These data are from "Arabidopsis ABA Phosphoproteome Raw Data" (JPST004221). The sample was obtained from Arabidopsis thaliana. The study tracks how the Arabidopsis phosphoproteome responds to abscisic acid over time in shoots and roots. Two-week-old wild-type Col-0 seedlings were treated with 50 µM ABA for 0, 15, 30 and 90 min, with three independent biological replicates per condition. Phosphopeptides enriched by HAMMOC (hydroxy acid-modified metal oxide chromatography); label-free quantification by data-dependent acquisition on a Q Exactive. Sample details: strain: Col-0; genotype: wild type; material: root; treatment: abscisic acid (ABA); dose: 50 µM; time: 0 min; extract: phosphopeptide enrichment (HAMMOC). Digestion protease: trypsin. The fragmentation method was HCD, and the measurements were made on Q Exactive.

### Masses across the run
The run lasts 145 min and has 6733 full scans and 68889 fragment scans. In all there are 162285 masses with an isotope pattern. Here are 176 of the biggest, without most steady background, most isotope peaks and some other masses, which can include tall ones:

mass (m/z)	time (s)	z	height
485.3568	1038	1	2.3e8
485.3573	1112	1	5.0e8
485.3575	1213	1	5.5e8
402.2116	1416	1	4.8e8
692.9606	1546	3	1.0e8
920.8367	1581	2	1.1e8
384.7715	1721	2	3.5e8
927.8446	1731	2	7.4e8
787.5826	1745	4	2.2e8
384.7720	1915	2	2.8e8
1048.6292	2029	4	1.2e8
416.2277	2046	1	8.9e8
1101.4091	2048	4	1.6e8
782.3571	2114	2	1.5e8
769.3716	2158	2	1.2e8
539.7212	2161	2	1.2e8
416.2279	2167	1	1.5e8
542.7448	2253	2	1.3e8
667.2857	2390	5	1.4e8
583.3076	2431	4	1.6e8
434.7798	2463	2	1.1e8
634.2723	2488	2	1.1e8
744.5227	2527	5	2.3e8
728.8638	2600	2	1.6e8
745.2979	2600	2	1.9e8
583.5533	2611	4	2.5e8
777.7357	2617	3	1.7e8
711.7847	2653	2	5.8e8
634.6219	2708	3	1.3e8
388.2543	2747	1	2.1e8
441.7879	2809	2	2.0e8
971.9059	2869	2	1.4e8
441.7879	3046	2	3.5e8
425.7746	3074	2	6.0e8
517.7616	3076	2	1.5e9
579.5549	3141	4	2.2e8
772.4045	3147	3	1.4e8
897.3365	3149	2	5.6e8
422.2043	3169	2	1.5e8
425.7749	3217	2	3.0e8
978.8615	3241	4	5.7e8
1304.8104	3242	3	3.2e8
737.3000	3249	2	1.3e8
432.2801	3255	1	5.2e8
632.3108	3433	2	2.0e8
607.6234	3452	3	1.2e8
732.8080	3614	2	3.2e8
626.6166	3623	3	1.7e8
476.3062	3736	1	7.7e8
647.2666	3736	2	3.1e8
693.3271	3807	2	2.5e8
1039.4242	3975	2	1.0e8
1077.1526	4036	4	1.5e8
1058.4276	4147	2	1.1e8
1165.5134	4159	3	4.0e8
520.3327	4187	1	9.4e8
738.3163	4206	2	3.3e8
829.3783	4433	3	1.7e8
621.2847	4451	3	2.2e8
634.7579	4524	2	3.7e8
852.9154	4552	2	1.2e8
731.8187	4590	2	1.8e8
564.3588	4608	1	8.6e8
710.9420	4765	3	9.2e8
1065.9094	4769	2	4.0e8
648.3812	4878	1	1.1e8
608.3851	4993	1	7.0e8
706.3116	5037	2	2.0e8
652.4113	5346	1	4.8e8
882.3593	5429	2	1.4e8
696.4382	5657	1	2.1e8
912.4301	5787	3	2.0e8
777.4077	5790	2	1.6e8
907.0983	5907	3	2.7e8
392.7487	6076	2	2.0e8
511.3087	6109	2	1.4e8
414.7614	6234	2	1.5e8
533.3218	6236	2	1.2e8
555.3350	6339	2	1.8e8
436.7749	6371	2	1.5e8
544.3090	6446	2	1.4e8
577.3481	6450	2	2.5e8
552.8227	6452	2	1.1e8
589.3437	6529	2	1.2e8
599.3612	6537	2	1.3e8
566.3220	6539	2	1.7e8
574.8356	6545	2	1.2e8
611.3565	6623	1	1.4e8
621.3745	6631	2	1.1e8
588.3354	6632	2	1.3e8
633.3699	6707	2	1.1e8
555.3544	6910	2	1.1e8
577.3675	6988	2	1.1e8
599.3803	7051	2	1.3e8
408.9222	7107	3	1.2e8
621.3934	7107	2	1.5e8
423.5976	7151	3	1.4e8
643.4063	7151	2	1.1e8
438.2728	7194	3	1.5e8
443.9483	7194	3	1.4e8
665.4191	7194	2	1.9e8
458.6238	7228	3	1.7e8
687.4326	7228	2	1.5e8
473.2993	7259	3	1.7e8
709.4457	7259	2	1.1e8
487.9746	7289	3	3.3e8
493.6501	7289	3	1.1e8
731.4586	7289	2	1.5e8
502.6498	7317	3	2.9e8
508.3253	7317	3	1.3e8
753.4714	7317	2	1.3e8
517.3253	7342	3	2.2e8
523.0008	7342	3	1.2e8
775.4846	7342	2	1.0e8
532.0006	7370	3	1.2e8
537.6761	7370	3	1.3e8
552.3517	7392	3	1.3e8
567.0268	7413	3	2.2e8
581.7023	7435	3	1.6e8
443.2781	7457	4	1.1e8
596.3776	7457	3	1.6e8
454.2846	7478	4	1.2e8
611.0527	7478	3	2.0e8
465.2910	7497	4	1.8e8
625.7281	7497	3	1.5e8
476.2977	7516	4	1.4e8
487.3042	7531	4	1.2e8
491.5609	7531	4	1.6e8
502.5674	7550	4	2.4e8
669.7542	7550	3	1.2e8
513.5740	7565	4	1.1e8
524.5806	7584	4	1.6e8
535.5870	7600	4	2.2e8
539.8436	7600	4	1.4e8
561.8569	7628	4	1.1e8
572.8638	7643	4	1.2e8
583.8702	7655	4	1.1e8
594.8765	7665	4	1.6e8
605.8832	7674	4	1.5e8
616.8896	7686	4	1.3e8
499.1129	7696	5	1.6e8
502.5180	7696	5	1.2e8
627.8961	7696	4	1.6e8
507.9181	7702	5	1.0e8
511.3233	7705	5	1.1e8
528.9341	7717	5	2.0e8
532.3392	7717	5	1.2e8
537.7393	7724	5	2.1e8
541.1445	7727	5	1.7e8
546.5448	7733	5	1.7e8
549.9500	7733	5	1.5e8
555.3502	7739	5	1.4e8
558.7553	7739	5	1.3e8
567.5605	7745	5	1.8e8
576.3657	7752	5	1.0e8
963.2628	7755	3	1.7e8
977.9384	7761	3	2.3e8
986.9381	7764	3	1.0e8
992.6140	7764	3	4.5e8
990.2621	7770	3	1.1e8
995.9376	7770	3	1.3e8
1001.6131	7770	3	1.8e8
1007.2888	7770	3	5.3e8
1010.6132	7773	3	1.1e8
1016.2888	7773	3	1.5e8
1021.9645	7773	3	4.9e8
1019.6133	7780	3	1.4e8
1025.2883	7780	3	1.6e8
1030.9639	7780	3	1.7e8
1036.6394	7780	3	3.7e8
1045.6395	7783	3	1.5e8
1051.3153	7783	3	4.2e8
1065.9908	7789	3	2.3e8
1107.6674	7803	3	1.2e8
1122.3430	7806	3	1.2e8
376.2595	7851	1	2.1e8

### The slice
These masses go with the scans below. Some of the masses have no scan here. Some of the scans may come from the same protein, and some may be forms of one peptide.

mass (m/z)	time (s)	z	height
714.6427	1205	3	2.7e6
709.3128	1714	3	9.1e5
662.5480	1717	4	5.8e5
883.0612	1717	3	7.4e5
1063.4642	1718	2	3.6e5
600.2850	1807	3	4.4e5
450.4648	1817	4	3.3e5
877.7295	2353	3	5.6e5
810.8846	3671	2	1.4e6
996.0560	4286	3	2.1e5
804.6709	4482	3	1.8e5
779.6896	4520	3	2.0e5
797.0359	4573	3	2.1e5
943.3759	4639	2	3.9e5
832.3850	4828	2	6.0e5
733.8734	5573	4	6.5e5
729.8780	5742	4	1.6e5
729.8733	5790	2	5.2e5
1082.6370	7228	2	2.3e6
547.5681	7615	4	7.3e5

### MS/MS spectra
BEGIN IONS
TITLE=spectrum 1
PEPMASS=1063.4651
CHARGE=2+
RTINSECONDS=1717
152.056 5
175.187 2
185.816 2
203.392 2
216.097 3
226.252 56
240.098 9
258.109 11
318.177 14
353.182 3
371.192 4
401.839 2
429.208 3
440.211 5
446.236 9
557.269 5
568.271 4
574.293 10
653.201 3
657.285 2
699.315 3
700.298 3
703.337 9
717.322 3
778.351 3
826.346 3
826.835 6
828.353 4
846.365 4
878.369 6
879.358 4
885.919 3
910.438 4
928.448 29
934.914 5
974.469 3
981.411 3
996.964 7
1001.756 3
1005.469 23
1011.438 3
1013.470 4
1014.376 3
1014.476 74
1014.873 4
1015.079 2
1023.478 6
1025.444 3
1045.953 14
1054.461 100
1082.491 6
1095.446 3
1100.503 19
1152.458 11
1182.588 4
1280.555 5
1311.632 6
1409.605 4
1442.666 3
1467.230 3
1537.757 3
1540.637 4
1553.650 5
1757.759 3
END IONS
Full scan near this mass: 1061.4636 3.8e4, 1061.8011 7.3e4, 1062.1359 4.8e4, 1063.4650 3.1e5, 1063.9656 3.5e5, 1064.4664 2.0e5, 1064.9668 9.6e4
Peptide call: EQLSQMEKGS[Phospho]PQEQQGNK
Match probability: 99%
Fragment ions:
216.097  int SQ
240.098  b2-H2O
258.109  b2
318.177  y3
353.182  b3-H2O
371.192  b3
429.208  y4-NH3
440.211  b4-H2O
446.236  y4
557.269  y5-NH3
568.271  b5-H2O
574.293  y5
699.315  b6-H2O
700.298  b6-NH3
703.337  y6
717.322  b6
826.346  y14-NH3²⁺
828.353  b7-H2O
846.365  b7
878.369  y15²⁺
885.919  y16-H3PO4²⁺
910.438  y8-H2O
928.448  y8
934.914  y16²⁺
974.469  b8
981.411  b17-H2O²⁺
1013.470  b9-H2O
1014.476  p-H3PO4²⁺
1054.461  p-H2O²⁺
1095.446  y9
1100.503  b10-H3PO4
1152.458  y10
1182.588  y11-H3PO4
1280.555  y11
1311.632  y12-H3PO4
1409.605  y12
1442.666  y13-H3PO4
1540.637  y13

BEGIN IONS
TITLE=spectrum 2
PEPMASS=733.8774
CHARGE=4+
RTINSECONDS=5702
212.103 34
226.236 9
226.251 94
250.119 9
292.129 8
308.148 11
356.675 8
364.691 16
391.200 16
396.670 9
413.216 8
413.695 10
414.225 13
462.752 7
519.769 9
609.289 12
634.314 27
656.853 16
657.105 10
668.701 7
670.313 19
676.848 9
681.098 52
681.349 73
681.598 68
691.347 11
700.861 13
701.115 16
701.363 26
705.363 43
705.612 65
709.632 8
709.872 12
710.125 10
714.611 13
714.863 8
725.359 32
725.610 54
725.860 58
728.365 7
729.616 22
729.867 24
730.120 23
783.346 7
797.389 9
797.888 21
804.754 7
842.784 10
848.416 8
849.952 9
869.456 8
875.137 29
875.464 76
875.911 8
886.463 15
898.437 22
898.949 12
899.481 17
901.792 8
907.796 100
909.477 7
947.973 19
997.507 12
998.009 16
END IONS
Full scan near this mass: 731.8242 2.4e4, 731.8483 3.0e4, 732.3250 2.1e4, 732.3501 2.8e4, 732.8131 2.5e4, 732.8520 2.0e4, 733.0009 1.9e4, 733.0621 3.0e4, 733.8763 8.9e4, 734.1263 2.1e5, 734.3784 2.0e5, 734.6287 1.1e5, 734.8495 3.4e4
Peptide call: NPPPDAPHLVVTTPDIESLRPKS[Phospho]PM[Oxidation]K
Match probability: 85%
Close rivals: something unlisted 15%
Fragment ions:
212.103  b2
292.129  b3-NH3
391.200  y3
413.695  b8²⁺
519.769  b10²⁺
681.098  y24⁴⁺
681.349  y24⁴⁺ M+1
681.598  y24⁴⁺ M+2
691.347  y11²⁺
705.363  y25⁴⁺
705.612  y25⁴⁺ M+1
709.872  b14-H2O²⁺
729.616  p-NH3⁴⁺
729.867  p-NH3⁴⁺ M+1
730.120  p-NH3⁴⁺ M+2
783.346  y6
797.389  y13²⁺
804.754  y21³⁺
898.437  y15²⁺
907.796  y24³⁺
947.973  y16²⁺
997.507  b19²⁺
998.009  b19²⁺ M+1

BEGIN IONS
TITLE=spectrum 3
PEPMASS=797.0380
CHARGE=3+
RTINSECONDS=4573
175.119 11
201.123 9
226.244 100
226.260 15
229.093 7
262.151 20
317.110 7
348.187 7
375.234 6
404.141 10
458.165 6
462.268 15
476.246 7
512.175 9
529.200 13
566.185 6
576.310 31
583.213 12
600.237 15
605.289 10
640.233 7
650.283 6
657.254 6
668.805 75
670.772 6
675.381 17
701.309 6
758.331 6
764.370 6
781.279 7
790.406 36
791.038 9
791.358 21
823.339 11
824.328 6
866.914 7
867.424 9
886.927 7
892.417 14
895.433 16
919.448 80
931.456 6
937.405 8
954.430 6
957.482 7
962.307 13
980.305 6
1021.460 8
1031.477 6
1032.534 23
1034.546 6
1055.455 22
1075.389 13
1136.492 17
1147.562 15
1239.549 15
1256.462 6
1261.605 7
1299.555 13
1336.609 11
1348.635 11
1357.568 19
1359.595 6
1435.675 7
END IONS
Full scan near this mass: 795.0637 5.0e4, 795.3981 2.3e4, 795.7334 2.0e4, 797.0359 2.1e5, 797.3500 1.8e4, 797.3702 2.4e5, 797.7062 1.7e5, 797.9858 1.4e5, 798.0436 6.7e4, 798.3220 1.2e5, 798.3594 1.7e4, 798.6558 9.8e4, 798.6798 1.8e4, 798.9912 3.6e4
Peptide call: NNDNAAGPSLSSNDIEDVNSLSR
Match probability: 99%
Fragment ions:
175.119  y1
201.123  int SL
229.093  b2
262.151  y2
317.110  int SND
375.234  y3
404.141  int SSND
458.165  b4
462.268  y4
512.175  b5-NH3
529.200  b5
576.310  y5
583.213  b6-NH3
600.237  b6
640.233  b7-NH3
657.254  b7
675.381  y6
790.406  y7
791.038  p-H2O³⁺
791.358  p-NH3³⁺
823.339  b9-H2O
866.914  y16²⁺
886.927  y17-NH3²⁺
895.433  y17²⁺
919.448  y8
937.405  b10-NH3
954.430  b10
1032.534  y9
1147.562  y10
1261.605  y11
1348.635  y12
1357.568  b14
1435.675  y13

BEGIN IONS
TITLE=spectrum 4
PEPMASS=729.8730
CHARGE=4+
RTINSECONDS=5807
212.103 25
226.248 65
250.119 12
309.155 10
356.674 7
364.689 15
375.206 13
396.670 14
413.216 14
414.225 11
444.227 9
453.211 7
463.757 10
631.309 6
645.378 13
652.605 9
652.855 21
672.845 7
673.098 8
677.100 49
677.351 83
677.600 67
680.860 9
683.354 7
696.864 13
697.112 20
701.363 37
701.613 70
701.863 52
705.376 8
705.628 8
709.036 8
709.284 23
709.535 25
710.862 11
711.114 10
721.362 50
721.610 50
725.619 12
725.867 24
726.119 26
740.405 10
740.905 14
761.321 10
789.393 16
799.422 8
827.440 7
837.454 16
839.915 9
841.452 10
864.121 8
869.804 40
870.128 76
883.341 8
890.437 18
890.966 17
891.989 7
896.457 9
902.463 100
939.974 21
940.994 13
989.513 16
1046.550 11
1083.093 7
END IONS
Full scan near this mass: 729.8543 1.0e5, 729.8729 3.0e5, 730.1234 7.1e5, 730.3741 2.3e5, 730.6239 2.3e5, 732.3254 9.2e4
Relative to scan 2, the neutral mass is about 16.02 Da lighter. Recurring here: that scan's b2. Moved by the same mass, divided by the ion's charge: that scan's y11²⁺ to 683.354, y13²⁺ to 789.393, y15²⁺ to 890.437, y16²⁺ to 939.974, y21³⁺ to 799.422.
Peptide call: NPPPDAPHLVVTTPDIESLRPKS[Phospho]PMK
Match probability: 80%
Close rivals: NPPPDAPHLVVTTPDIES[Phospho]LRPKSPMK 5%
Positional isomers that this scan does not fully resolve.
Fragment ions for the leading candidate:
212.103  b2
309.155  b3
375.206  y3
444.227  y4-H3PO4
677.100  y24⁴⁺
677.351  y24⁴⁺ M+1
677.600  y24⁴⁺ M+2
683.354  y11²⁺
701.363  y25⁴⁺
701.613  y25⁴⁺ M+1
701.863  y25⁴⁺ M+2
705.376  p-H3PO4⁴⁺
705.628  p-H3PO4⁴⁺ M+1
725.619  p-NH3⁴⁺
725.867  p-NH3⁴⁺ M+1
726.119  p-NH3⁴⁺ M+2
740.405  y13-H3PO4²⁺
740.905  y13-H3PO4²⁺ M+1
789.393  y13²⁺
799.422  y21³⁺
839.915  y14²⁺
841.452  y15-H3PO4²⁺
890.437  y15²⁺
902.463  y24³⁺
939.974  y16²⁺
989.513  y17²⁺

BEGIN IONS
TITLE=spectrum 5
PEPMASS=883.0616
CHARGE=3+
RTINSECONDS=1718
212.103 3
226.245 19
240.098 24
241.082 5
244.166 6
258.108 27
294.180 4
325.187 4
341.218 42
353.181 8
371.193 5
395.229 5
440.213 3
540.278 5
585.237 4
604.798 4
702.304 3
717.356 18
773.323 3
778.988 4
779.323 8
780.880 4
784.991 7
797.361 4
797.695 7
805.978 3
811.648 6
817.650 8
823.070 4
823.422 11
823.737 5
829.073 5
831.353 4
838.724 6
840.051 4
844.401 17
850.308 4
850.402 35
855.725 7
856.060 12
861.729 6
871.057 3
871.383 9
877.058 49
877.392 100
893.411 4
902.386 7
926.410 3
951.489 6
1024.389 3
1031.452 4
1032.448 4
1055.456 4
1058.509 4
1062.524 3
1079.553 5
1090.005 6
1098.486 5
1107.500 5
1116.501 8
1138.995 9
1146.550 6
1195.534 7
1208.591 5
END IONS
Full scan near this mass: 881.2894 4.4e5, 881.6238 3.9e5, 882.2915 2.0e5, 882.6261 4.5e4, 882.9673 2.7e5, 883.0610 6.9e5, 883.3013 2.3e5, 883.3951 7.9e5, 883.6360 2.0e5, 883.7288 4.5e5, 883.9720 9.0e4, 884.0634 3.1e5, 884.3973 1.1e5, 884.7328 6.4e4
Relative to scan 1, the neutral mass is about 521.25 Da heavier. Shared peaks include that scan's b2 and b3. Moved by the same mass, divided by the ion's charge: scan 1's y15²⁺ to 1138.995 (y19²⁺ here), y16²⁺ to 1195.534 (y20²⁺ here).
Peptide call: EQLSQM[Oxidation]EKGS[Phospho]PQEQQGNKETFK
Match probability: 99%
Fragment ions:
240.098  b2-H2O
241.082  b2-NH3
258.108  b2
294.180  y2
353.181  b3-H2O
371.193  b3
395.229  y3
440.213  b4-H2O
540.278  y9²⁺
604.798  y10²⁺
717.356  y12²⁺
797.361  y20³⁺
797.695  y20³⁺ M+1
840.051  y21³⁺
850.402  p-H3PO4³⁺
861.729  p-CH4SO³⁺
877.058  p-H2O³⁺
877.392  p-NH3³⁺
893.411  y15²⁺
951.489  y8
1031.452  y17²⁺
1062.524  y9-NH3
1079.553  y9
1090.005  y19-H3PO4²⁺
1116.501  b10-H3PO4
1138.995  y19²⁺
1146.550  y20-H3PO4²⁺
1195.534  y20²⁺
1208.591  y10

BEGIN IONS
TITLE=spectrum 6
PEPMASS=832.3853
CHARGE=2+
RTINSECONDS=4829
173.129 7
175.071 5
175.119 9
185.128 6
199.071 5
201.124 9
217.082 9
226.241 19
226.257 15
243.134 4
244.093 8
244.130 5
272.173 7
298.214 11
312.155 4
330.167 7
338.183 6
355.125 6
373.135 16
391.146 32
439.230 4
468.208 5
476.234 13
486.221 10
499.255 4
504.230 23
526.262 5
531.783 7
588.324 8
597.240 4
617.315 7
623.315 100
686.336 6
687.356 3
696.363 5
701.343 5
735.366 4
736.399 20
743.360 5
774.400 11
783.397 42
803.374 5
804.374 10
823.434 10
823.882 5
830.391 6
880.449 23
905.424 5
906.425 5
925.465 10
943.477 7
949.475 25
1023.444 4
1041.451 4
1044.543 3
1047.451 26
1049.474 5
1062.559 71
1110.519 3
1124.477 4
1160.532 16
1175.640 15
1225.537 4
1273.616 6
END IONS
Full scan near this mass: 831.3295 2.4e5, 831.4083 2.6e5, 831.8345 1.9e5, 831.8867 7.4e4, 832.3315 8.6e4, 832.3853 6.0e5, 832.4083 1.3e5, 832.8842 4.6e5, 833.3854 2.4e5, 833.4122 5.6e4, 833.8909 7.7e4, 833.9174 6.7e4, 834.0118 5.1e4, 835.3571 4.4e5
Peptide call: SSSEILS[Phospho]GSLPSTYR
Match probability: 99%
Fragment ions:
173.129  int SL-CO
175.071  b2
175.119  y1
199.071  int SE-H2O
201.124  int SL
217.082  int SE
243.134  int EI
244.093  b3-H2O
312.155  int SEI-H2O
330.167  int SEI
338.183  y2
373.135  b4-H2O
391.146  b4
439.230  y3
476.234  a5
486.221  b5-H2O
504.230  b5
526.262  y4
531.783  y10-H3PO4²⁺
588.324  y11-H3PO4²⁺
617.315  b6
623.315  y5
686.336  b7-H3PO4
696.363  y13-H3PO4²⁺
736.399  y6
743.360  b8-H3PO4
783.397  p-H3PO4²⁺
823.434  y7
830.391  b9-H3PO4
880.449  y8
943.477  b10-H3PO4
949.475  y9-H3PO4
1023.444  b10-H2O
1041.451  b10
1047.451  y9
1062.559  y10-H3PO4
1160.532  y10
1175.640  y11-H3PO4
1225.537  b12
1273.616  y11

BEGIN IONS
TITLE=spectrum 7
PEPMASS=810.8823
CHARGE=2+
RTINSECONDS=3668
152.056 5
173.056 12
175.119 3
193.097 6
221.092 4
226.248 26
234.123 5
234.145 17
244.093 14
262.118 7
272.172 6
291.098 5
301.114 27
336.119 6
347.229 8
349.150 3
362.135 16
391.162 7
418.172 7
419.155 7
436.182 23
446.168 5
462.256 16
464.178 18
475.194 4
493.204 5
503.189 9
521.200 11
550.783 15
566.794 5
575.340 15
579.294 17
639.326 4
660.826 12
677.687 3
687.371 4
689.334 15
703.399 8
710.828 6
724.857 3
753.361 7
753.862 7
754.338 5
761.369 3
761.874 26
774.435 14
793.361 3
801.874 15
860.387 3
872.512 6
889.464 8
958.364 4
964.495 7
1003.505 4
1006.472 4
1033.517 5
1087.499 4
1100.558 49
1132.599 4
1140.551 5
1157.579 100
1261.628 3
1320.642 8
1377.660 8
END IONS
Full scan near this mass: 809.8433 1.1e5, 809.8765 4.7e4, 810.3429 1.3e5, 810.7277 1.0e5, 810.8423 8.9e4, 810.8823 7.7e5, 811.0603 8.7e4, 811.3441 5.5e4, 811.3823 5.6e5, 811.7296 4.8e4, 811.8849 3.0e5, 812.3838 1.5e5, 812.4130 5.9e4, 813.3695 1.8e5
Peptide call: DGAGYGPNDAQLDLSK
Match probability: 99%
Fragment ions:
173.056  b2
193.097  int GY-CO
221.092  int GY
234.145  y2
244.093  b3
301.114  b4
347.229  y3
349.150  int GAGY
436.182  a5
446.168  b5-H2O
462.256  y4
464.178  b5
493.204  a6
503.189  b6-H2O
521.200  b6
550.783  y10²⁺
575.340  y5
579.294  y11²⁺
660.826  y12²⁺
689.334  y13²⁺
703.399  y6
724.857  y14²⁺
753.361  y15²⁺
753.862  y15²⁺ M+1
774.435  y7
801.874  p-H2O²⁺
889.464  y8
1003.505  y9
1100.558  y10
1140.551  y11-NH3
1157.579  y11
1320.642  y12
1377.660  y13

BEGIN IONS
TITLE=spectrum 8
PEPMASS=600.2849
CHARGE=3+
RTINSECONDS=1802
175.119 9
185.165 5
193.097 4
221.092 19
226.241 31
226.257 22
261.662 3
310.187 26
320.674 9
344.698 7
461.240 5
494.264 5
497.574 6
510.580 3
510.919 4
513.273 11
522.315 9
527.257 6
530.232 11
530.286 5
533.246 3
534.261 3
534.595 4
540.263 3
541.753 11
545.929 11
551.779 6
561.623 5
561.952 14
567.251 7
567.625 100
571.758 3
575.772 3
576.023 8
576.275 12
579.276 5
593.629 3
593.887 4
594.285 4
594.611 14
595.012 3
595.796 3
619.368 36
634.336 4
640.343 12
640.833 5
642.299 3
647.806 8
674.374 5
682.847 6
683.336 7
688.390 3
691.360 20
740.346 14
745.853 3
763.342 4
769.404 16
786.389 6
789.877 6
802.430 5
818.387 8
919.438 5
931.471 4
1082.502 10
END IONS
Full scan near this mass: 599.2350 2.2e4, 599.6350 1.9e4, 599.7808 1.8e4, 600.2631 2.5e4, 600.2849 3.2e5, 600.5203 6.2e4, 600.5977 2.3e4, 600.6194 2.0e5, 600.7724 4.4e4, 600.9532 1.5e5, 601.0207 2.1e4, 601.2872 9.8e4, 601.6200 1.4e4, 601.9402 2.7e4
Peptide call: YGVNAHKENS[Phospho]PPHLR
Match probability: 99%
Fragment ions:
175.119  y1
193.097  a2
221.092  b2
261.662  y4²⁺
310.187  y5²⁺
344.698  y6-H3PO4²⁺
522.315  y4
530.286  y9-H3PO4²⁺
541.753  b10-H3PO4²⁺
545.929  y14³⁺
567.625  p-H3PO4³⁺
579.276  y9²⁺
594.285  p-H2O³⁺
594.611  p-NH3³⁺
619.368  y5
634.336  y11-H3PO4²⁺
642.299  b6
647.806  y10²⁺
688.390  y6-H3PO4
691.360  y12-H3PO4²⁺
740.346  y12²⁺
769.404  y14-H3PO4²⁺
789.877  y13²⁺
802.430  y7-H3PO4
818.387  y14²⁺
931.471  y8-H3PO4
1082.502  b10-H3PO4

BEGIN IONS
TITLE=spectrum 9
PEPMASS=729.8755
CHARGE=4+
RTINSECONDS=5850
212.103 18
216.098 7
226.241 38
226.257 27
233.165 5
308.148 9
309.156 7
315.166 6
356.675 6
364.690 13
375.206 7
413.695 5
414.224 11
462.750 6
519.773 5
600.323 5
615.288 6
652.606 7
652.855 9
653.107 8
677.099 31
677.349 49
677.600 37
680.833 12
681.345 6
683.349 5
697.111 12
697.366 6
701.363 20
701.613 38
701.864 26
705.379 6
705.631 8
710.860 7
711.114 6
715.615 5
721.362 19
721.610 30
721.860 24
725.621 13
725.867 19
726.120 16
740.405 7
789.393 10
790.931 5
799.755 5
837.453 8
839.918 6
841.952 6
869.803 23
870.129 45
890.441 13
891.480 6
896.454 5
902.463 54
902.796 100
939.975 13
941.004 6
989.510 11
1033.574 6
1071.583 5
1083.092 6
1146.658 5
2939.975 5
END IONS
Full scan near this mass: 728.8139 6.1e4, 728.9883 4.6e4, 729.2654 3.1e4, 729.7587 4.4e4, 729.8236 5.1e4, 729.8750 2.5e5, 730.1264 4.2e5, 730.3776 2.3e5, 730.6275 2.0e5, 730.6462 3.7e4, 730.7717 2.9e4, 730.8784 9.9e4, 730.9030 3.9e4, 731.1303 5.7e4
Relative to scan 2, the neutral mass is about 16.01 Da lighter. Shared peaks include scan 2's b2, b8²⁺ and b10²⁺. Moved by the same mass, divided by the ion's charge: that scan's y11²⁺ to 683.349, y13²⁺ to 789.393, y15²⁺ to 890.441, y16²⁺ to 939.975, y24³⁺ to 902.463.
Peptide call: NPPPDAPHLVVTTPDIESLRPKS[Phospho]PMK
Match probability: 75%
Close rivals: NPPPDAPHLVVTTPDIES[Phospho]LRPKSPMK 15%
Positional isomers that this scan does not fully resolve.
Fragment ions for the leading candidate:
212.103  b2
309.156  b3
375.206  y3
413.695  b8²⁺
519.773  b10²⁺
615.288  int PPDAPH
677.099  y24⁴⁺
677.349  y24⁴⁺ M+1
677.600  y24⁴⁺ M+2
683.349  y11²⁺
701.363  y25⁴⁺
701.613  y25⁴⁺ M+1
701.864  y25⁴⁺ M+2
705.379  p-H3PO4⁴⁺
705.631  p-H3PO4⁴⁺ M+1
725.621  p-NH3⁴⁺
725.867  p-NH3⁴⁺ M+1
726.120  p-NH3⁴⁺ M+2
740.405  y13-H3PO4²⁺
789.393  y13²⁺
790.931  y14-H3PO4²⁺
839.918  y14²⁺
890.441  y15²⁺
902.463  y24³⁺
902.796  y24³⁺ M+1
939.975  y16²⁺
989.510  y17²⁺

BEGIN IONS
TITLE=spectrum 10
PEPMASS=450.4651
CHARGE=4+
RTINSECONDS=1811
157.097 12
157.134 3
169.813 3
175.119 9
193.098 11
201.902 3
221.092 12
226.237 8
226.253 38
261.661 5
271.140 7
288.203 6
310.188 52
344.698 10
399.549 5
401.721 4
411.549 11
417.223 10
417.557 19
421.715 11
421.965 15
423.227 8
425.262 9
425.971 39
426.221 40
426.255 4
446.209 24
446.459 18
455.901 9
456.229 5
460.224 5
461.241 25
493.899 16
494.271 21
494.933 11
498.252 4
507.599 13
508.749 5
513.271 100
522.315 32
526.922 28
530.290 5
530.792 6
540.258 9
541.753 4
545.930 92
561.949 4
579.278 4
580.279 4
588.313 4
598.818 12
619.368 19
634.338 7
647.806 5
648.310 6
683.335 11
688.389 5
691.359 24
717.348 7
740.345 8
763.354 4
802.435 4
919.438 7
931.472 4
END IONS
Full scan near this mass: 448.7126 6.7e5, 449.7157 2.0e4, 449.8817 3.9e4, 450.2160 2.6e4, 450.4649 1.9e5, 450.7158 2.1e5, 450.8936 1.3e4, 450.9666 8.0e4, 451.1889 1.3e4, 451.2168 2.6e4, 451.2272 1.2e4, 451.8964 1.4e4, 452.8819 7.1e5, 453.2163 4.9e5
Same neutral mass as scan 8, in a different charge state and at about the same time. Recurring here: scan 8's y4, y4²⁺, y5, y5²⁺, y9²⁺, y10²⁺, y12²⁺ and y14³⁺.
Peptide call: YGVNAHKENS[Phospho]PPHLR
Match probability: 99%
Fragment ions:
157.097  int GV
175.119  y1
193.098  a2
221.092  b2
261.661  y4²⁺
271.140  int GVN
288.203  y2
310.188  y5²⁺
344.698  y6-H3PO4²⁺
401.721  y7-H3PO4²⁺
425.262  y3
425.971  p-H3PO4⁴⁺
426.221  p-H3PO4⁴⁺ M+1
446.209  p-NH3⁴⁺
446.459  p-NH3⁴⁺ M+1
493.899  y12³⁺
522.315  y4
526.922  y13³⁺
530.290  y9-H3PO4²⁺
530.792  y9-H3PO4²⁺ M+1
541.753  b10-H3PO4²⁺
545.930  y14³⁺
579.278  y9²⁺
598.818  y10-H3PO4²⁺
619.368  y5
634.338  y11-H3PO4²⁺
647.806  y10²⁺
648.310  y10²⁺ M+1
688.389  y6-H3PO4
691.359  y12-H3PO4²⁺
740.345  y12²⁺
802.435  y7-H3PO4
931.472  y8-H3PO4

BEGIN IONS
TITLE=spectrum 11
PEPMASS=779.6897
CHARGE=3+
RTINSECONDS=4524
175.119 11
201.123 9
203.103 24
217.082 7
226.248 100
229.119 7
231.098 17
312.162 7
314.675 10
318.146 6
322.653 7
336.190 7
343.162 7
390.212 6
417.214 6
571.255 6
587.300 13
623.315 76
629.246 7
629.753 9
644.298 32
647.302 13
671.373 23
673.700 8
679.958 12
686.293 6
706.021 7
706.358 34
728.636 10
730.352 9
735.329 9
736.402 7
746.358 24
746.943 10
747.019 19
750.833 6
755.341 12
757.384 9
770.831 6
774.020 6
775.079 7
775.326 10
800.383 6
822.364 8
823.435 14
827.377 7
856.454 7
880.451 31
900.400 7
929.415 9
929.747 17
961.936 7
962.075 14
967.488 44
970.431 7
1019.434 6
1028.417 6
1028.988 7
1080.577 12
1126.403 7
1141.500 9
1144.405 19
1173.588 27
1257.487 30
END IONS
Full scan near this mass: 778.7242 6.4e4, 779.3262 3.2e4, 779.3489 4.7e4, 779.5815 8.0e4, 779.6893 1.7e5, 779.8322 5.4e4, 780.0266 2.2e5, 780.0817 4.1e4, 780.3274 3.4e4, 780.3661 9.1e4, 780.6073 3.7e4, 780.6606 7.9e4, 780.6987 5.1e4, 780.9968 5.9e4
Peptide call: DTEAEKSS[Phospho]SEILSGSLPSTYR
Match probability: 35%
Close rivals: DTEAEKS[Phospho]SSEILSGSLPSTYR 30%; DT[Phospho]EAEKSSSEILSGSLPSTYR 15%; DTEAEKSSS[Phospho]EILSGSLPSTYR 10%
Positional isomers that this scan does not fully resolve.
Fragment ions for the leading candidate:
175.119  y1
217.082  b2
312.162  y5²⁺
623.315  y5
629.246  b11²⁺
629.753  b11²⁺ M+1
736.402  y6
747.019  p-H3PO4³⁺
774.020  p-NH3³⁺
823.435  y7
880.451  y8
967.488  y9
1080.577  y10
1126.403  b10-H2O
1144.405  b10
1257.487  b11

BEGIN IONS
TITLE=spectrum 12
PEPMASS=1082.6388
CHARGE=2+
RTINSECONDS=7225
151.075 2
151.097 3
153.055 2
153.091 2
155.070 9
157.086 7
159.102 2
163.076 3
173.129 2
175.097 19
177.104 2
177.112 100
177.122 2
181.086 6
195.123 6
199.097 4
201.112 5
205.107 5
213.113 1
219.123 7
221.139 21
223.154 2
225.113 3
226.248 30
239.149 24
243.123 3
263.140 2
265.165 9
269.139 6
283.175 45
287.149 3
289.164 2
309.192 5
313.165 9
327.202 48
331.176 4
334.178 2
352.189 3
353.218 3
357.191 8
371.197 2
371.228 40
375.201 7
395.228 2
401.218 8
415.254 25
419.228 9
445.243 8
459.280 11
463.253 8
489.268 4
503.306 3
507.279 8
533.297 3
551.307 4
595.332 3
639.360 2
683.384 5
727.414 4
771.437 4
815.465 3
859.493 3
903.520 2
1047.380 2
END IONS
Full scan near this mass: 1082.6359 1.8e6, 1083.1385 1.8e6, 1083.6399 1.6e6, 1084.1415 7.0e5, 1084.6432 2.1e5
Peptide call: none found

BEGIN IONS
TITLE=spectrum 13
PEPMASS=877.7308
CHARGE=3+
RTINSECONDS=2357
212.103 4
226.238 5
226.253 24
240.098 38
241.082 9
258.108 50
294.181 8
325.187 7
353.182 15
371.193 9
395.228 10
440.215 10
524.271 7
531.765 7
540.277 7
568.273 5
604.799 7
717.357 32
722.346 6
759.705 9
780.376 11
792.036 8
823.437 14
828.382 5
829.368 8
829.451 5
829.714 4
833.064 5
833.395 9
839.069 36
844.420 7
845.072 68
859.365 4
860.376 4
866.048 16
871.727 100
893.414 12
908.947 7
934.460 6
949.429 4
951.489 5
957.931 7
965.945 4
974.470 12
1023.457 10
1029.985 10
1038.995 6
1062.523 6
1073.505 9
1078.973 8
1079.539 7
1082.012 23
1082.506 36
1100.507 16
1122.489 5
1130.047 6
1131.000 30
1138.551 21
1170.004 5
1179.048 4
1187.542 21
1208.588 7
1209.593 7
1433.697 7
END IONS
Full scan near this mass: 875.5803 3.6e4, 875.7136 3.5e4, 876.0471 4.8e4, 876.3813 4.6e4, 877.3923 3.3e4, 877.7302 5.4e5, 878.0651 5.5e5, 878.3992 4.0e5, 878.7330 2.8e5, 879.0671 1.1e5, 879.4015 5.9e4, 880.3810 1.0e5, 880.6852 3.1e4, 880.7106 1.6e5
Against scan 5, the neutral mass is about 15.99 Da lighter. The peaks in common include that scan's y3, y8, y9, y9²⁺, y10, y10²⁺, y12²⁺ and y15²⁺. Moved by the same mass, divided by the ion's charge: scan 5's y17²⁺ to 1023.457, y19²⁺ to 1131.000, y20²⁺ to 1187.542.
Peptide call: EQLSQMEKGS[Phospho]PQEQQGNKETFK
Match probability: 99%
Fragment ions:
240.098  b2-H2O
241.082  b2-NH3
258.108  b2
294.181  y2
353.182  b3-H2O
371.193  b3
395.228  y3
440.215  b4-H2O
524.271  y4
531.765  y9-NH3²⁺
540.277  y9²⁺
568.273  b5-H2O
604.799  y10²⁺
717.357  y12²⁺
780.376  y14-H3PO4²⁺
823.437  y7
829.368  y14²⁺
844.420  y15-H3PO4²⁺
845.072  p-H3PO4³⁺
871.727  p-H2O³⁺
893.414  y15²⁺
908.947  y16-H3PO4²⁺
934.460  y8-NH3
949.429  y16-NH3²⁺
951.489  y8
957.931  y16²⁺
974.470  b8
1023.457  y17²⁺
1062.523  y9-NH3
1078.973  y18-NH3²⁺
1079.539  y9
1082.012  y19-H3PO4²⁺
1082.506  y19-H3PO4²⁺ M+1
1100.507  b10-H3PO4
1122.489  y19-NH3²⁺
1131.000  y19²⁺
1138.551  y20-H3PO4²⁺
1187.542  y20²⁺
1208.588  y10
1209.593  y10 M+1
1433.697  y12

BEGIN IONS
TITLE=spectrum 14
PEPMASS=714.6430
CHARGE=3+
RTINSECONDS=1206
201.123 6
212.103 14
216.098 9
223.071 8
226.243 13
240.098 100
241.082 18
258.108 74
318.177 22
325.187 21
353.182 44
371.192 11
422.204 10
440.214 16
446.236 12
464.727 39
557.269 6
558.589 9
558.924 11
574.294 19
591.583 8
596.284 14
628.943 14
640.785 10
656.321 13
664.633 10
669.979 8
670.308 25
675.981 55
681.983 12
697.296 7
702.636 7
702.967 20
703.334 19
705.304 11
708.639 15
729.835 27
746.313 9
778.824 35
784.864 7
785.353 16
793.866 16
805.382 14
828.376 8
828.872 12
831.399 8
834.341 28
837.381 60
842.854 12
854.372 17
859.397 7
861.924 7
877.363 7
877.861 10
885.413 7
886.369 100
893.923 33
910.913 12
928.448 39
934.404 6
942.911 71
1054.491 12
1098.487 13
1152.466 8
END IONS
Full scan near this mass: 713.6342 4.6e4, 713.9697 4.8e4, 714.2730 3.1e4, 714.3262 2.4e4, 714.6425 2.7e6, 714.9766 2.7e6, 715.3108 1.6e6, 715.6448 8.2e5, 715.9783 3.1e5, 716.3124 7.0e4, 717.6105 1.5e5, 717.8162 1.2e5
Compared with scan 1, this peptide measures about 15.99 Da heavier. The peaks in common include scan 1's b2, b3, y3, y4, y5, y6, y8 and y10. Moved by the same mass, divided by the ion's charge: that scan's y15²⁺ to 886.369, y16²⁺ to 942.911.
Peptide call: EQLSQM[Oxidation]EKGS[Phospho]PQEQQGNK
Match probability: 99%
Fragment ions:
201.123  int LS
216.098  int SQ
240.098  b2-H2O
241.082  b2-NH3
258.108  b2
318.177  y3
353.182  b3-H2O
371.192  b3
440.214  b4-H2O
446.236  y4
464.727  y8²⁺
557.269  y5-NH3
574.294  y5
628.943  y16³⁺
640.785  y11²⁺
656.321  y12-H3PO4²⁺
681.983  p-H3PO4³⁺
703.334  y6
705.304  y12²⁺
708.639  p-H2O³⁺
729.835  y13-H3PO4²⁺
778.824  y13²⁺
793.866  y14-H3PO4²⁺
831.399  y7
834.341  y14-NH3²⁺
837.381  y15-H3PO4²⁺
842.854  y14²⁺
854.372  y15-CH4SO²⁺
877.363  y15-H2O²⁺
877.861  y15-NH3²⁺
886.369  y15²⁺
893.923  y16-H3PO4²⁺
910.913  y16-CH4SO²⁺
928.448  y8
934.404  y16-NH3²⁺
942.911  y16²⁺
1054.491  y10-H3PO4
1152.466  y10

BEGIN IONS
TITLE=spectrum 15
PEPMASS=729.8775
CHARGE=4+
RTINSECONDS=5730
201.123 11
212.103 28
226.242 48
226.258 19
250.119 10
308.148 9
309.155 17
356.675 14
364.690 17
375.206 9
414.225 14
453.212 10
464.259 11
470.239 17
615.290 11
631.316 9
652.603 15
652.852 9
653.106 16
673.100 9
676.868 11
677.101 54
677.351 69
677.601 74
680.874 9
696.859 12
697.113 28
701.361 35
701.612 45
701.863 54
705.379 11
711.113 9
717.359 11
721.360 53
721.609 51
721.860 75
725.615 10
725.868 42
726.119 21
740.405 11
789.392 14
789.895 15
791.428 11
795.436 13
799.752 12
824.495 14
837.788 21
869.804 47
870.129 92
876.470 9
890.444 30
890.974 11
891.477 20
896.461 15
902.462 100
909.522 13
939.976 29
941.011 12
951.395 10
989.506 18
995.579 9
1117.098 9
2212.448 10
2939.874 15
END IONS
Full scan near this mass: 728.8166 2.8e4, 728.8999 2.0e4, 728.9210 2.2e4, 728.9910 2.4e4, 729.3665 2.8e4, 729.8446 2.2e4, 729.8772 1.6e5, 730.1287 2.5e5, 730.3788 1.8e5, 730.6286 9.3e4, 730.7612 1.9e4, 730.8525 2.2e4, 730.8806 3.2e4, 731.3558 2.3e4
Against scan 2, this peptide measures about 16.00 Da lighter. Recurring here: that scan's b2. Moved by the same mass, divided by the ion's charge: scan 2's y3 to 375.206, y13²⁺ to 789.392, y15²⁺ to 890.444, y16²⁺ to 939.976, y24³⁺ to 902.462.
Peptide call: NPPPDAPHLVVTTPDIESLRPKS[Phospho]PMK
Match probability: 70%
Close rivals: NPPPDAPHLVVTTPDIES[Phospho]LRPKSPMK 15%
Positional isomers that this scan does not fully resolve.
Fragment ions for the leading candidate:
212.103  b2
309.155  b3
375.206  y3
470.239  b9²⁺
615.290  int PPDAPH
631.316  int PDAPHL
677.101  y24⁴⁺
677.351  y24⁴⁺ M+1
677.601  y24⁴⁺ M+2
701.361  y25⁴⁺
701.612  y25⁴⁺ M+1
701.863  y25⁴⁺ M+2
705.379  p-H3PO4⁴⁺
725.615  p-NH3⁴⁺
740.405  y13-H3PO4²⁺
789.392  y13²⁺
789.895  y13²⁺ M+1
890.444  y15²⁺
890.974  y16-H3PO4²⁺
891.477  y16-H3PO4²⁺ M+1
902.462  y24³⁺
939.976  y16²⁺
989.506  y17²⁺

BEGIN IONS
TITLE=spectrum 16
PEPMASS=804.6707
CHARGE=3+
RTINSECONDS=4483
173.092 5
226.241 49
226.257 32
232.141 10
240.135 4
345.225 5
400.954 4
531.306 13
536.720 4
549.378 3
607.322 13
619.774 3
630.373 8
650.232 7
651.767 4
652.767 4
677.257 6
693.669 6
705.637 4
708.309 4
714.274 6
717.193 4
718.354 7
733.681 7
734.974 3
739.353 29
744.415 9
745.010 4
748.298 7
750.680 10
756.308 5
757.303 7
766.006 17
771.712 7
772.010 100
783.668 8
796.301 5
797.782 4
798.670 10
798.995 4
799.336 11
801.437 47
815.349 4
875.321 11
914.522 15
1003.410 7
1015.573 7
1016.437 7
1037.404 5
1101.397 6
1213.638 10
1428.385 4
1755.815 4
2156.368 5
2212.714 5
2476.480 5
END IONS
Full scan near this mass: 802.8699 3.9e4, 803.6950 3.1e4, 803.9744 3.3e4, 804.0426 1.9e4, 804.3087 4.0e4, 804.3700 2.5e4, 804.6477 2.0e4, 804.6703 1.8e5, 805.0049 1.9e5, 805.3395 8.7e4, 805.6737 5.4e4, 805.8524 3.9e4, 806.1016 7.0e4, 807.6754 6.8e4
Peptide call: DM[Oxidation]ERES[Phospho]EKS[Phospho]ETIGNVWIGR
Match probability: 99%
Fragment ions:
232.141  y2
345.225  y3
531.306  y4
607.322  y11-H3PO4²⁺
630.373  y5
650.232  b10-H3PO4²⁺
677.257  b5
744.415  y6
757.303  b12-H3PO4²⁺
772.010  p-H3PO4³⁺
797.782  b12-NH3²⁺
798.670  p-H2O³⁺
798.995  p-NH3³⁺
799.336  p-NH3³⁺ M+1
801.437  y7
875.321  b7-H3PO4
914.522  y8
1003.410  b8-H3PO4
1015.573  y9
1101.397  b8
1213.638  y11-H3PO4

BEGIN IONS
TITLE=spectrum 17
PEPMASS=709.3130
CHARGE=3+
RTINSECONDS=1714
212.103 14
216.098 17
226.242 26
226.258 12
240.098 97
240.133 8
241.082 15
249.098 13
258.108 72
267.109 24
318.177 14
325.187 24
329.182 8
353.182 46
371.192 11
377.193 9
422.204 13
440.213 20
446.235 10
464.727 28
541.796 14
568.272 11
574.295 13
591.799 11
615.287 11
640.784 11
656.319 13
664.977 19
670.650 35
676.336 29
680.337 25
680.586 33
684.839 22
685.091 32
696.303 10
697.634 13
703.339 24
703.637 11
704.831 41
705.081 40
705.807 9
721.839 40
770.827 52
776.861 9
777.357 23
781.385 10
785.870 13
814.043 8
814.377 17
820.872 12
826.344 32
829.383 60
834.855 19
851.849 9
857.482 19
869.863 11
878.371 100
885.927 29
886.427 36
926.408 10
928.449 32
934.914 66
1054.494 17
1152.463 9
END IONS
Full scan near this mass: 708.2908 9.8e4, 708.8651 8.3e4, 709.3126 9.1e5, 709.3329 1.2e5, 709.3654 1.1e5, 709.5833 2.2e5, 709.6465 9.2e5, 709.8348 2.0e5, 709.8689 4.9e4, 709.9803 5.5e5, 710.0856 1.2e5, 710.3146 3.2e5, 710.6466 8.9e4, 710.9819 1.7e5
Same neutral mass as scan 1, at another charge and at about the same time. Shared peaks include scan 1's y3, y4, y5, y6, y8, y10, y15²⁺ and y16²⁺.
Peptide call: EQLSQMEKGS[Phospho]PQEQQGNK
Match probability: 99%
Fragment ions:
216.098  int SQ
240.098  b2-H2O
241.082  b2-NH3
258.108  b2
318.177  y3
329.182  int QLS
353.182  b3-H2O
371.192  b3
440.213  b4-H2O
446.235  y4
464.727  y8²⁺
568.272  b5-H2O
574.295  y5
591.799  y11-H3PO4²⁺
640.784  y11²⁺
656.319  y12-H3PO4²⁺
696.303  y12-H2O²⁺
703.339  y6
703.637  p-NH3³⁺
721.839  y13-H3PO4²⁺
770.827  y13²⁺
785.870  y14-H3PO4²⁺
826.344  y14-NH3²⁺
829.383  y15-H3PO4²⁺
834.855  y14²⁺
869.863  y15-NH3²⁺
878.371  y15²⁺
885.927  y16-H3PO4²⁺
886.427  y16-H3PO4²⁺ M+1
926.408  y16-NH3²⁺
928.449  y8
934.914  y16²⁺
1054.494  y10-H3PO4
1152.463  y10

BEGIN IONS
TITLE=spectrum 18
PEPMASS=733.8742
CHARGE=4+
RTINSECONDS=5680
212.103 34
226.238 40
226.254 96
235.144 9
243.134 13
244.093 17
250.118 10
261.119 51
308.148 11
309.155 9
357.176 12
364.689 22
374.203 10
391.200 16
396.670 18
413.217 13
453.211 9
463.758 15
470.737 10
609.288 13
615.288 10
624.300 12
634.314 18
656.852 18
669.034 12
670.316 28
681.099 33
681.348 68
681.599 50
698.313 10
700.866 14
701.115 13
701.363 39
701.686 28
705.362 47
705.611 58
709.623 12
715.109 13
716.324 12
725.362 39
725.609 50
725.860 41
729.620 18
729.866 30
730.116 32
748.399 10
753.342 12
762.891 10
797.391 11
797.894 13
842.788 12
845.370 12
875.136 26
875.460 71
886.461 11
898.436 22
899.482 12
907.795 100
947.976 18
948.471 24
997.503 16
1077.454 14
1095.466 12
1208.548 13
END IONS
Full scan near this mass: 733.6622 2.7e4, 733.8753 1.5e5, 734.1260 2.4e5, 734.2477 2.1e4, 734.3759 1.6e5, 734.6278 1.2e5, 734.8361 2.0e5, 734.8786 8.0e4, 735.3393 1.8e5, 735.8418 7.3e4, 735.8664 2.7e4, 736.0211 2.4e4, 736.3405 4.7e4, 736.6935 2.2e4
The same precursor as scan 2 and at about the same time. Recurring here: that scan's b19²⁺, y3, y13²⁺, y15²⁺, y16²⁺, y24³⁺, y24⁴⁺ and y25⁴⁺.
Peptide call: NPPPDAPHLVVTTPDIESLRPKS[Phospho]PM[Oxidation]K
Match probability: 75%
Close rivals: NPPPDAPHLVVTTPDIES[Phospho]LRPKSPM[Oxidation]K 15%
Positional isomers that this scan does not fully resolve.
Fragment ions for the leading candidate:
212.103  b2
309.155  b3
391.200  y3
615.288  int PPDAPH
681.099  y24⁴⁺
681.348  y24⁴⁺ M+1
681.599  y24⁴⁺ M+2
705.362  y25⁴⁺
705.611  y25⁴⁺ M+1
729.620  p-NH3⁴⁺
729.866  p-NH3⁴⁺ M+1
730.116  p-NH3⁴⁺ M+2
748.399  y13-H3PO4²⁺
797.391  y13²⁺
797.894  y13²⁺ M+1
898.436  y15²⁺
907.795  y24³⁺
947.976  y16²⁺
948.471  y16²⁺ M+1
997.503  b19²⁺
Probably mixed in: LETEGWESYLNQ, 2+, precursor 734.83. Ions: b2 243.134, y2 261.119, y3 374.203, y5 624.300, b6 716.324, y6 753.342, b7 845.370, b9 1095.466, b10 1208.548

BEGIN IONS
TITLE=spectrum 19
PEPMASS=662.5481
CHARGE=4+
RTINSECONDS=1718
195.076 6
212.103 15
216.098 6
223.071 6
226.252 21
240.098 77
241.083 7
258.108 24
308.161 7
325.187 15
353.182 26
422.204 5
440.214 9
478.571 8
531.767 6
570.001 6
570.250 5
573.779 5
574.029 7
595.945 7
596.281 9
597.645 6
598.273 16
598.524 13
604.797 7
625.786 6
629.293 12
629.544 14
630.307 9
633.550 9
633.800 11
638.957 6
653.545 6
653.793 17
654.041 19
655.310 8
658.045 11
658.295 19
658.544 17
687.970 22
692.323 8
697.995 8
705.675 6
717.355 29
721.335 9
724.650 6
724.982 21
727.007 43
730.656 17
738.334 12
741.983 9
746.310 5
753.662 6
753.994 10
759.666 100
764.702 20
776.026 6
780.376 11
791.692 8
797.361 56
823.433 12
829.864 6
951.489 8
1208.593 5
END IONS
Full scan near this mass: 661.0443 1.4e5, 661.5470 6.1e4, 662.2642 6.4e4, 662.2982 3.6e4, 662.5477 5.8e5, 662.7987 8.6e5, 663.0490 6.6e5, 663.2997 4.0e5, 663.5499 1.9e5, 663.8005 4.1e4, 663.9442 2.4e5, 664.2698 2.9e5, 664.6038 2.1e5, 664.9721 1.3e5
The same neutral mass as scan 5, in a different charge state and at about the same time. Shared peaks include that scan's b2, y8, y10, y10²⁺, y12²⁺ and y20³⁺.
Peptide call: EQLSQM[Oxidation]EKGS[Phospho]PQEQQGNKETFK
Match probability: 98%
Fragment ions:
216.098  int SQ
240.098  b2-H2O
241.083  b2-NH3
258.108  b2
353.182  b3-H2O
440.214  b4-H2O
478.571  y12³⁺
531.767  y9-NH3²⁺
570.001  y19⁴⁺
570.250  y19⁴⁺ M+1
595.945  y15³⁺
596.281  y10-NH3²⁺
598.273  y20⁴⁺
598.524  y20⁴⁺ M+1
604.797  y10²⁺
638.957  y16³⁺
658.045  p-H2O⁴⁺
658.295  p-NH3⁴⁺
658.544  p-NH3⁴⁺ M+1
687.970  y17³⁺
717.355  y12²⁺
730.656  y18³⁺
759.666  y19³⁺
780.376  y14-H3PO4²⁺
797.361  y20³⁺
823.433  y7
951.489  y8
1208.593  y10

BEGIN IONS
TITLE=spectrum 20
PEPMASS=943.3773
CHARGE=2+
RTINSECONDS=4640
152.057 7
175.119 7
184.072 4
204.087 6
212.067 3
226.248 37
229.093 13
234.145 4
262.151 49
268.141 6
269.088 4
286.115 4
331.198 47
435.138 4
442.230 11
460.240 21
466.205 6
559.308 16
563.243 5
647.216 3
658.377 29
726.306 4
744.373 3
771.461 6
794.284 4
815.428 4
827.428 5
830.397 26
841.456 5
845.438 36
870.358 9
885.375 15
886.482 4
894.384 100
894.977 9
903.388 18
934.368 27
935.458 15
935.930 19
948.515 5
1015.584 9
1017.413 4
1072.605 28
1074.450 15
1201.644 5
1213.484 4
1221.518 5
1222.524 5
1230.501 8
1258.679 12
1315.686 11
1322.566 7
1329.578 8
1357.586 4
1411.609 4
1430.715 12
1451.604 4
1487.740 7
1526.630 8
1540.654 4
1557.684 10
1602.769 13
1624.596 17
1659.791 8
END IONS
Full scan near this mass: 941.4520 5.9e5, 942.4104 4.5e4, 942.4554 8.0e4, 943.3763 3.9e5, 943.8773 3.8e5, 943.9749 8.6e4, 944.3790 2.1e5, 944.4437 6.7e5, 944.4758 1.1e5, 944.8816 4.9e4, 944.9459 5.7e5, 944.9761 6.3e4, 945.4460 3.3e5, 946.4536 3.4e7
Peptide call: [Gln->pyro-Glu]-QRS[Phospho]ETFGFGSYGEDSR
Match probability: 99%
Fragment ions:
175.119  y1
262.151  y2
268.141  b2
435.138  b3
466.205  b4-H3PO4
563.243  y5
647.216  b5-H2O
726.306  y6
794.284  b6-H2O
870.358  y8
894.384  p-H3PO4²⁺
934.368  p-H2O²⁺
1074.450  y10
1221.518  y11
1222.524  y11 M+1
1322.566  y12
1451.604  y13
1526.630  b14-H3PO4
1624.596  b14

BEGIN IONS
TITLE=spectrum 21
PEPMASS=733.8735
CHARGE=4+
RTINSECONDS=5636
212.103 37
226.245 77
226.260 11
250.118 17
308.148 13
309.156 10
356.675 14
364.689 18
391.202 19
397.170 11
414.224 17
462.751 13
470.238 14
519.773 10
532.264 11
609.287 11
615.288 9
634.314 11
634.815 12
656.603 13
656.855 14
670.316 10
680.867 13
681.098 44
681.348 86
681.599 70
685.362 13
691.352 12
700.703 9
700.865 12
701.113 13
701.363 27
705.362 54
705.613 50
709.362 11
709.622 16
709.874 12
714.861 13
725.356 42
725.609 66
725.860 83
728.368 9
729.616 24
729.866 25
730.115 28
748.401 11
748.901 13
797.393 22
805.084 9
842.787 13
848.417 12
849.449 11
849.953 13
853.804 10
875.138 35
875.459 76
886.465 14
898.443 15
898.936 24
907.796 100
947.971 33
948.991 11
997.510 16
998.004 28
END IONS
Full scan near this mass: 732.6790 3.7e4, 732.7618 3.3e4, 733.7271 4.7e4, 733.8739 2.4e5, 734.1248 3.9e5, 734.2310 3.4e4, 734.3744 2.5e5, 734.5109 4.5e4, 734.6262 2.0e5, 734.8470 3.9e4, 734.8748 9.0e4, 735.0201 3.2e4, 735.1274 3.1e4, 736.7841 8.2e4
The same precursor as scan 2. The peaks in common include scan 2's y3, y11²⁺, y13²⁺, y15²⁺, y16²⁺, y24³⁺, y24⁴⁺ and y25⁴⁺.
Peptide call: NPPPDAPHLVVTTPDIESLRPKS[Phospho]PM[Oxidation]K
Match probability: 70%
Close rivals: NPPPDAPHLVVTTPDIES[Phospho]LRPKSPM[Oxidation]K 20%
Positional isomers that this scan does not fully resolve.
Fragment ions for the leading candidate:
212.103  b2
309.156  b3
391.202  y3
470.238  b9²⁺
519.773  b10²⁺
615.288  int PPDAPH
634.815  y10²⁺
681.098  y24⁴⁺
681.348  y24⁴⁺ M+1
681.599  y24⁴⁺ M+2
685.362  y6-H3PO4
691.352  y11²⁺
705.362  y25⁴⁺
705.613  y25⁴⁺ M+1
709.874  b14-H2O²⁺
729.616  p-NH3⁴⁺
729.866  p-NH3⁴⁺ M+1
730.115  p-NH3⁴⁺ M+2
748.401  y13-H3PO4²⁺
748.901  y13-H3PO4²⁺ M+1
797.393  y13²⁺
849.449  y15-H3PO4²⁺
849.953  y15-H3PO4²⁺ M+1
898.443  y15²⁺
907.796  y24³⁺
947.971  y16²⁺
997.510  b19²⁺
998.004  b19²⁺ M+1

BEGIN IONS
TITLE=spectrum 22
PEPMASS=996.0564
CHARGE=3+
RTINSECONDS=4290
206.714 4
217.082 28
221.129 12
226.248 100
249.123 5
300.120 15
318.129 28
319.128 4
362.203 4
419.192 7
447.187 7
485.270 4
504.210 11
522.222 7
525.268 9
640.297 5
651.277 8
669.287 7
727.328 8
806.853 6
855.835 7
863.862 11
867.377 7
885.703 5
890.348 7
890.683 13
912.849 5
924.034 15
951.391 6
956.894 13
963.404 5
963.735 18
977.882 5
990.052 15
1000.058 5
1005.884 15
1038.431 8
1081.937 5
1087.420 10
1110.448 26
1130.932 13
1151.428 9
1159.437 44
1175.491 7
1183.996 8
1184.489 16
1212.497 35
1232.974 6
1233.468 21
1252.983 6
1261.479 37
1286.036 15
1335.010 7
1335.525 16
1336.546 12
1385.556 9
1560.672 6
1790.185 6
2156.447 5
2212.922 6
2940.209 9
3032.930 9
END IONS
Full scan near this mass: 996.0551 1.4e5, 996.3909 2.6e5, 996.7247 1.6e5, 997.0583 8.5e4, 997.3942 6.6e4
Peptide call: SETFGFGSYGEDSRDEAGEAS[Phospho]SDYSGAK
Match probability: 95%
Fragment ions:
217.082  b2
221.129  int TF-CO
249.123  int TF
300.120  b3-H2O
318.129  b3
362.203  y4
447.187  b4-H2O
504.210  b5-H2O
522.222  b5
525.268  y5
640.297  y6
651.277  b6-H2O
669.287  b6
727.328  y7
863.862  y17-H3PO4²⁺
867.377  y9-H3PO4
890.348  y25³⁺
890.683  y25³⁺ M+1
912.849  y17²⁺
924.034  y26³⁺
956.894  y19-H3PO4²⁺
963.404  p-H3PO4³⁺
990.052  p-H2O³⁺
1005.884  y19²⁺
1038.431  y20-H3PO4²⁺
1081.937  y21-H3PO4²⁺
1087.420  y20²⁺
1110.448  y22-H3PO4²⁺
1130.932  y21²⁺
1151.428  y11
1159.437  y22²⁺
1183.996  y23-H3PO4²⁺
1184.489  y23-H3PO4²⁺ M+1
1212.497  y24-H3PO4²⁺
1232.974  y23²⁺
1252.983  y24-NH3²⁺
1261.479  y24²⁺
1286.036  y25-H3PO4²⁺
1335.010  y25²⁺
1336.546  y26-H3PO4²⁺
1385.556  y26²⁺

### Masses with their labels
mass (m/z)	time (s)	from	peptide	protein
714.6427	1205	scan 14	EQLSQM[Oxidation]EKGS[Phospho]PQEQQGNK	RBOHG
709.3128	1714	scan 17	EQLSQMEKGS[Phospho]PQEQQGNK	RBOHG
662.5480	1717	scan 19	EQLSQM[Oxidation]EKGS[Phospho]PQEQQGNKETFK	RBOHG
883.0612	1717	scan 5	EQLSQM[Oxidation]EKGS[Phospho]PQEQQGNKETFK	RBOHG
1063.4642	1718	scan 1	EQLSQMEKGS[Phospho]PQEQQGNK	RBOHG
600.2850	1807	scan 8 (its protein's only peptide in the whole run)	YGVNAHKENS[Phospho]PPHLR	Ephrin type-B receptor (F4JXY6) (rests on one peptide)
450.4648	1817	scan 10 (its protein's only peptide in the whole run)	YGVNAHKENS[Phospho]PPHLR	Ephrin type-B receptor (F4JXY6) (rests on one peptide)
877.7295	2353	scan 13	EQLSQMEKGS[Phospho]PQEQQGNKETFK	RBOHG
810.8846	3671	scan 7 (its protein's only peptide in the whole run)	DGAGYGPNDAQLDLSK	Ureidoglycolate hydrolase (A0A654EZ82) (rests on one peptide)
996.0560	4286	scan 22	SETFGFGSYGEDSRDEAGEAS[Phospho]SDYSGAK	Methyltransferase-like protein 1 (A0A5S9XQV3)
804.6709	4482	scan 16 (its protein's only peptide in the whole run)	DM[Oxidation]ERES[Phospho]EKS[Phospho]ETIGNVWIGR	hypothetical protein (A0A7G2EWS8) (rests on one peptide)
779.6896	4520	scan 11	DTEAEKSS[Phospho]SEILSGSLPSTYR (site uncertain)	RBOHG
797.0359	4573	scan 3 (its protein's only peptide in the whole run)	NNDNAAGPSLSSNDIEDVNSLSR	At5g26760 (rests on one peptide)
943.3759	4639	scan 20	[Gln->pyro-Glu]-QRS[Phospho]ETFGFGSYGEDSR	Methyltransferase-like protein 1 (A0A5S9XQV3)
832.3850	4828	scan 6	SSSEILS[Phospho]GSLPSTYR	RBOHG
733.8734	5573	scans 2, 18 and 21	NPPPDAPHLVVTTPDIESLRPKS[Phospho]PM[Oxidation]K	Methyltransferase-like protein 1 (A0A5S9XQV3)
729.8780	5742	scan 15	NPPPDAPHLVVTTPDIESLRPKS[Phospho]PMK (site uncertain)	Methyltransferase-like protein 1 (A0A5S9XQV3)
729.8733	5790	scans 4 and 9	NPPPDAPHLVVTTPDIESLRPKS[Phospho]PMK (site uncertain)	Methyltransferase-like protein 1 (A0A5S9XQV3)
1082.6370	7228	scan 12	not assigned	-
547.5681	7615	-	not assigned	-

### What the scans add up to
- Scans 1, 5, 6, 11, 13, 14, 17 and 19: 4 peptides of Putative respiratory burst oxidase homolog protein G (RBOHG, Q9SW17). These scans cover residues 10-30 and 691-712 of its 849 residues.
- Scans 2, 4, 9, 15, 18, 20, 21 and 22: 3 peptides of Methyltransferase-like protein 1 (C24_LOCUS17477, A0A5S9XQV3). These scans cover residues 342-371 and 846-871 of its 963 residues.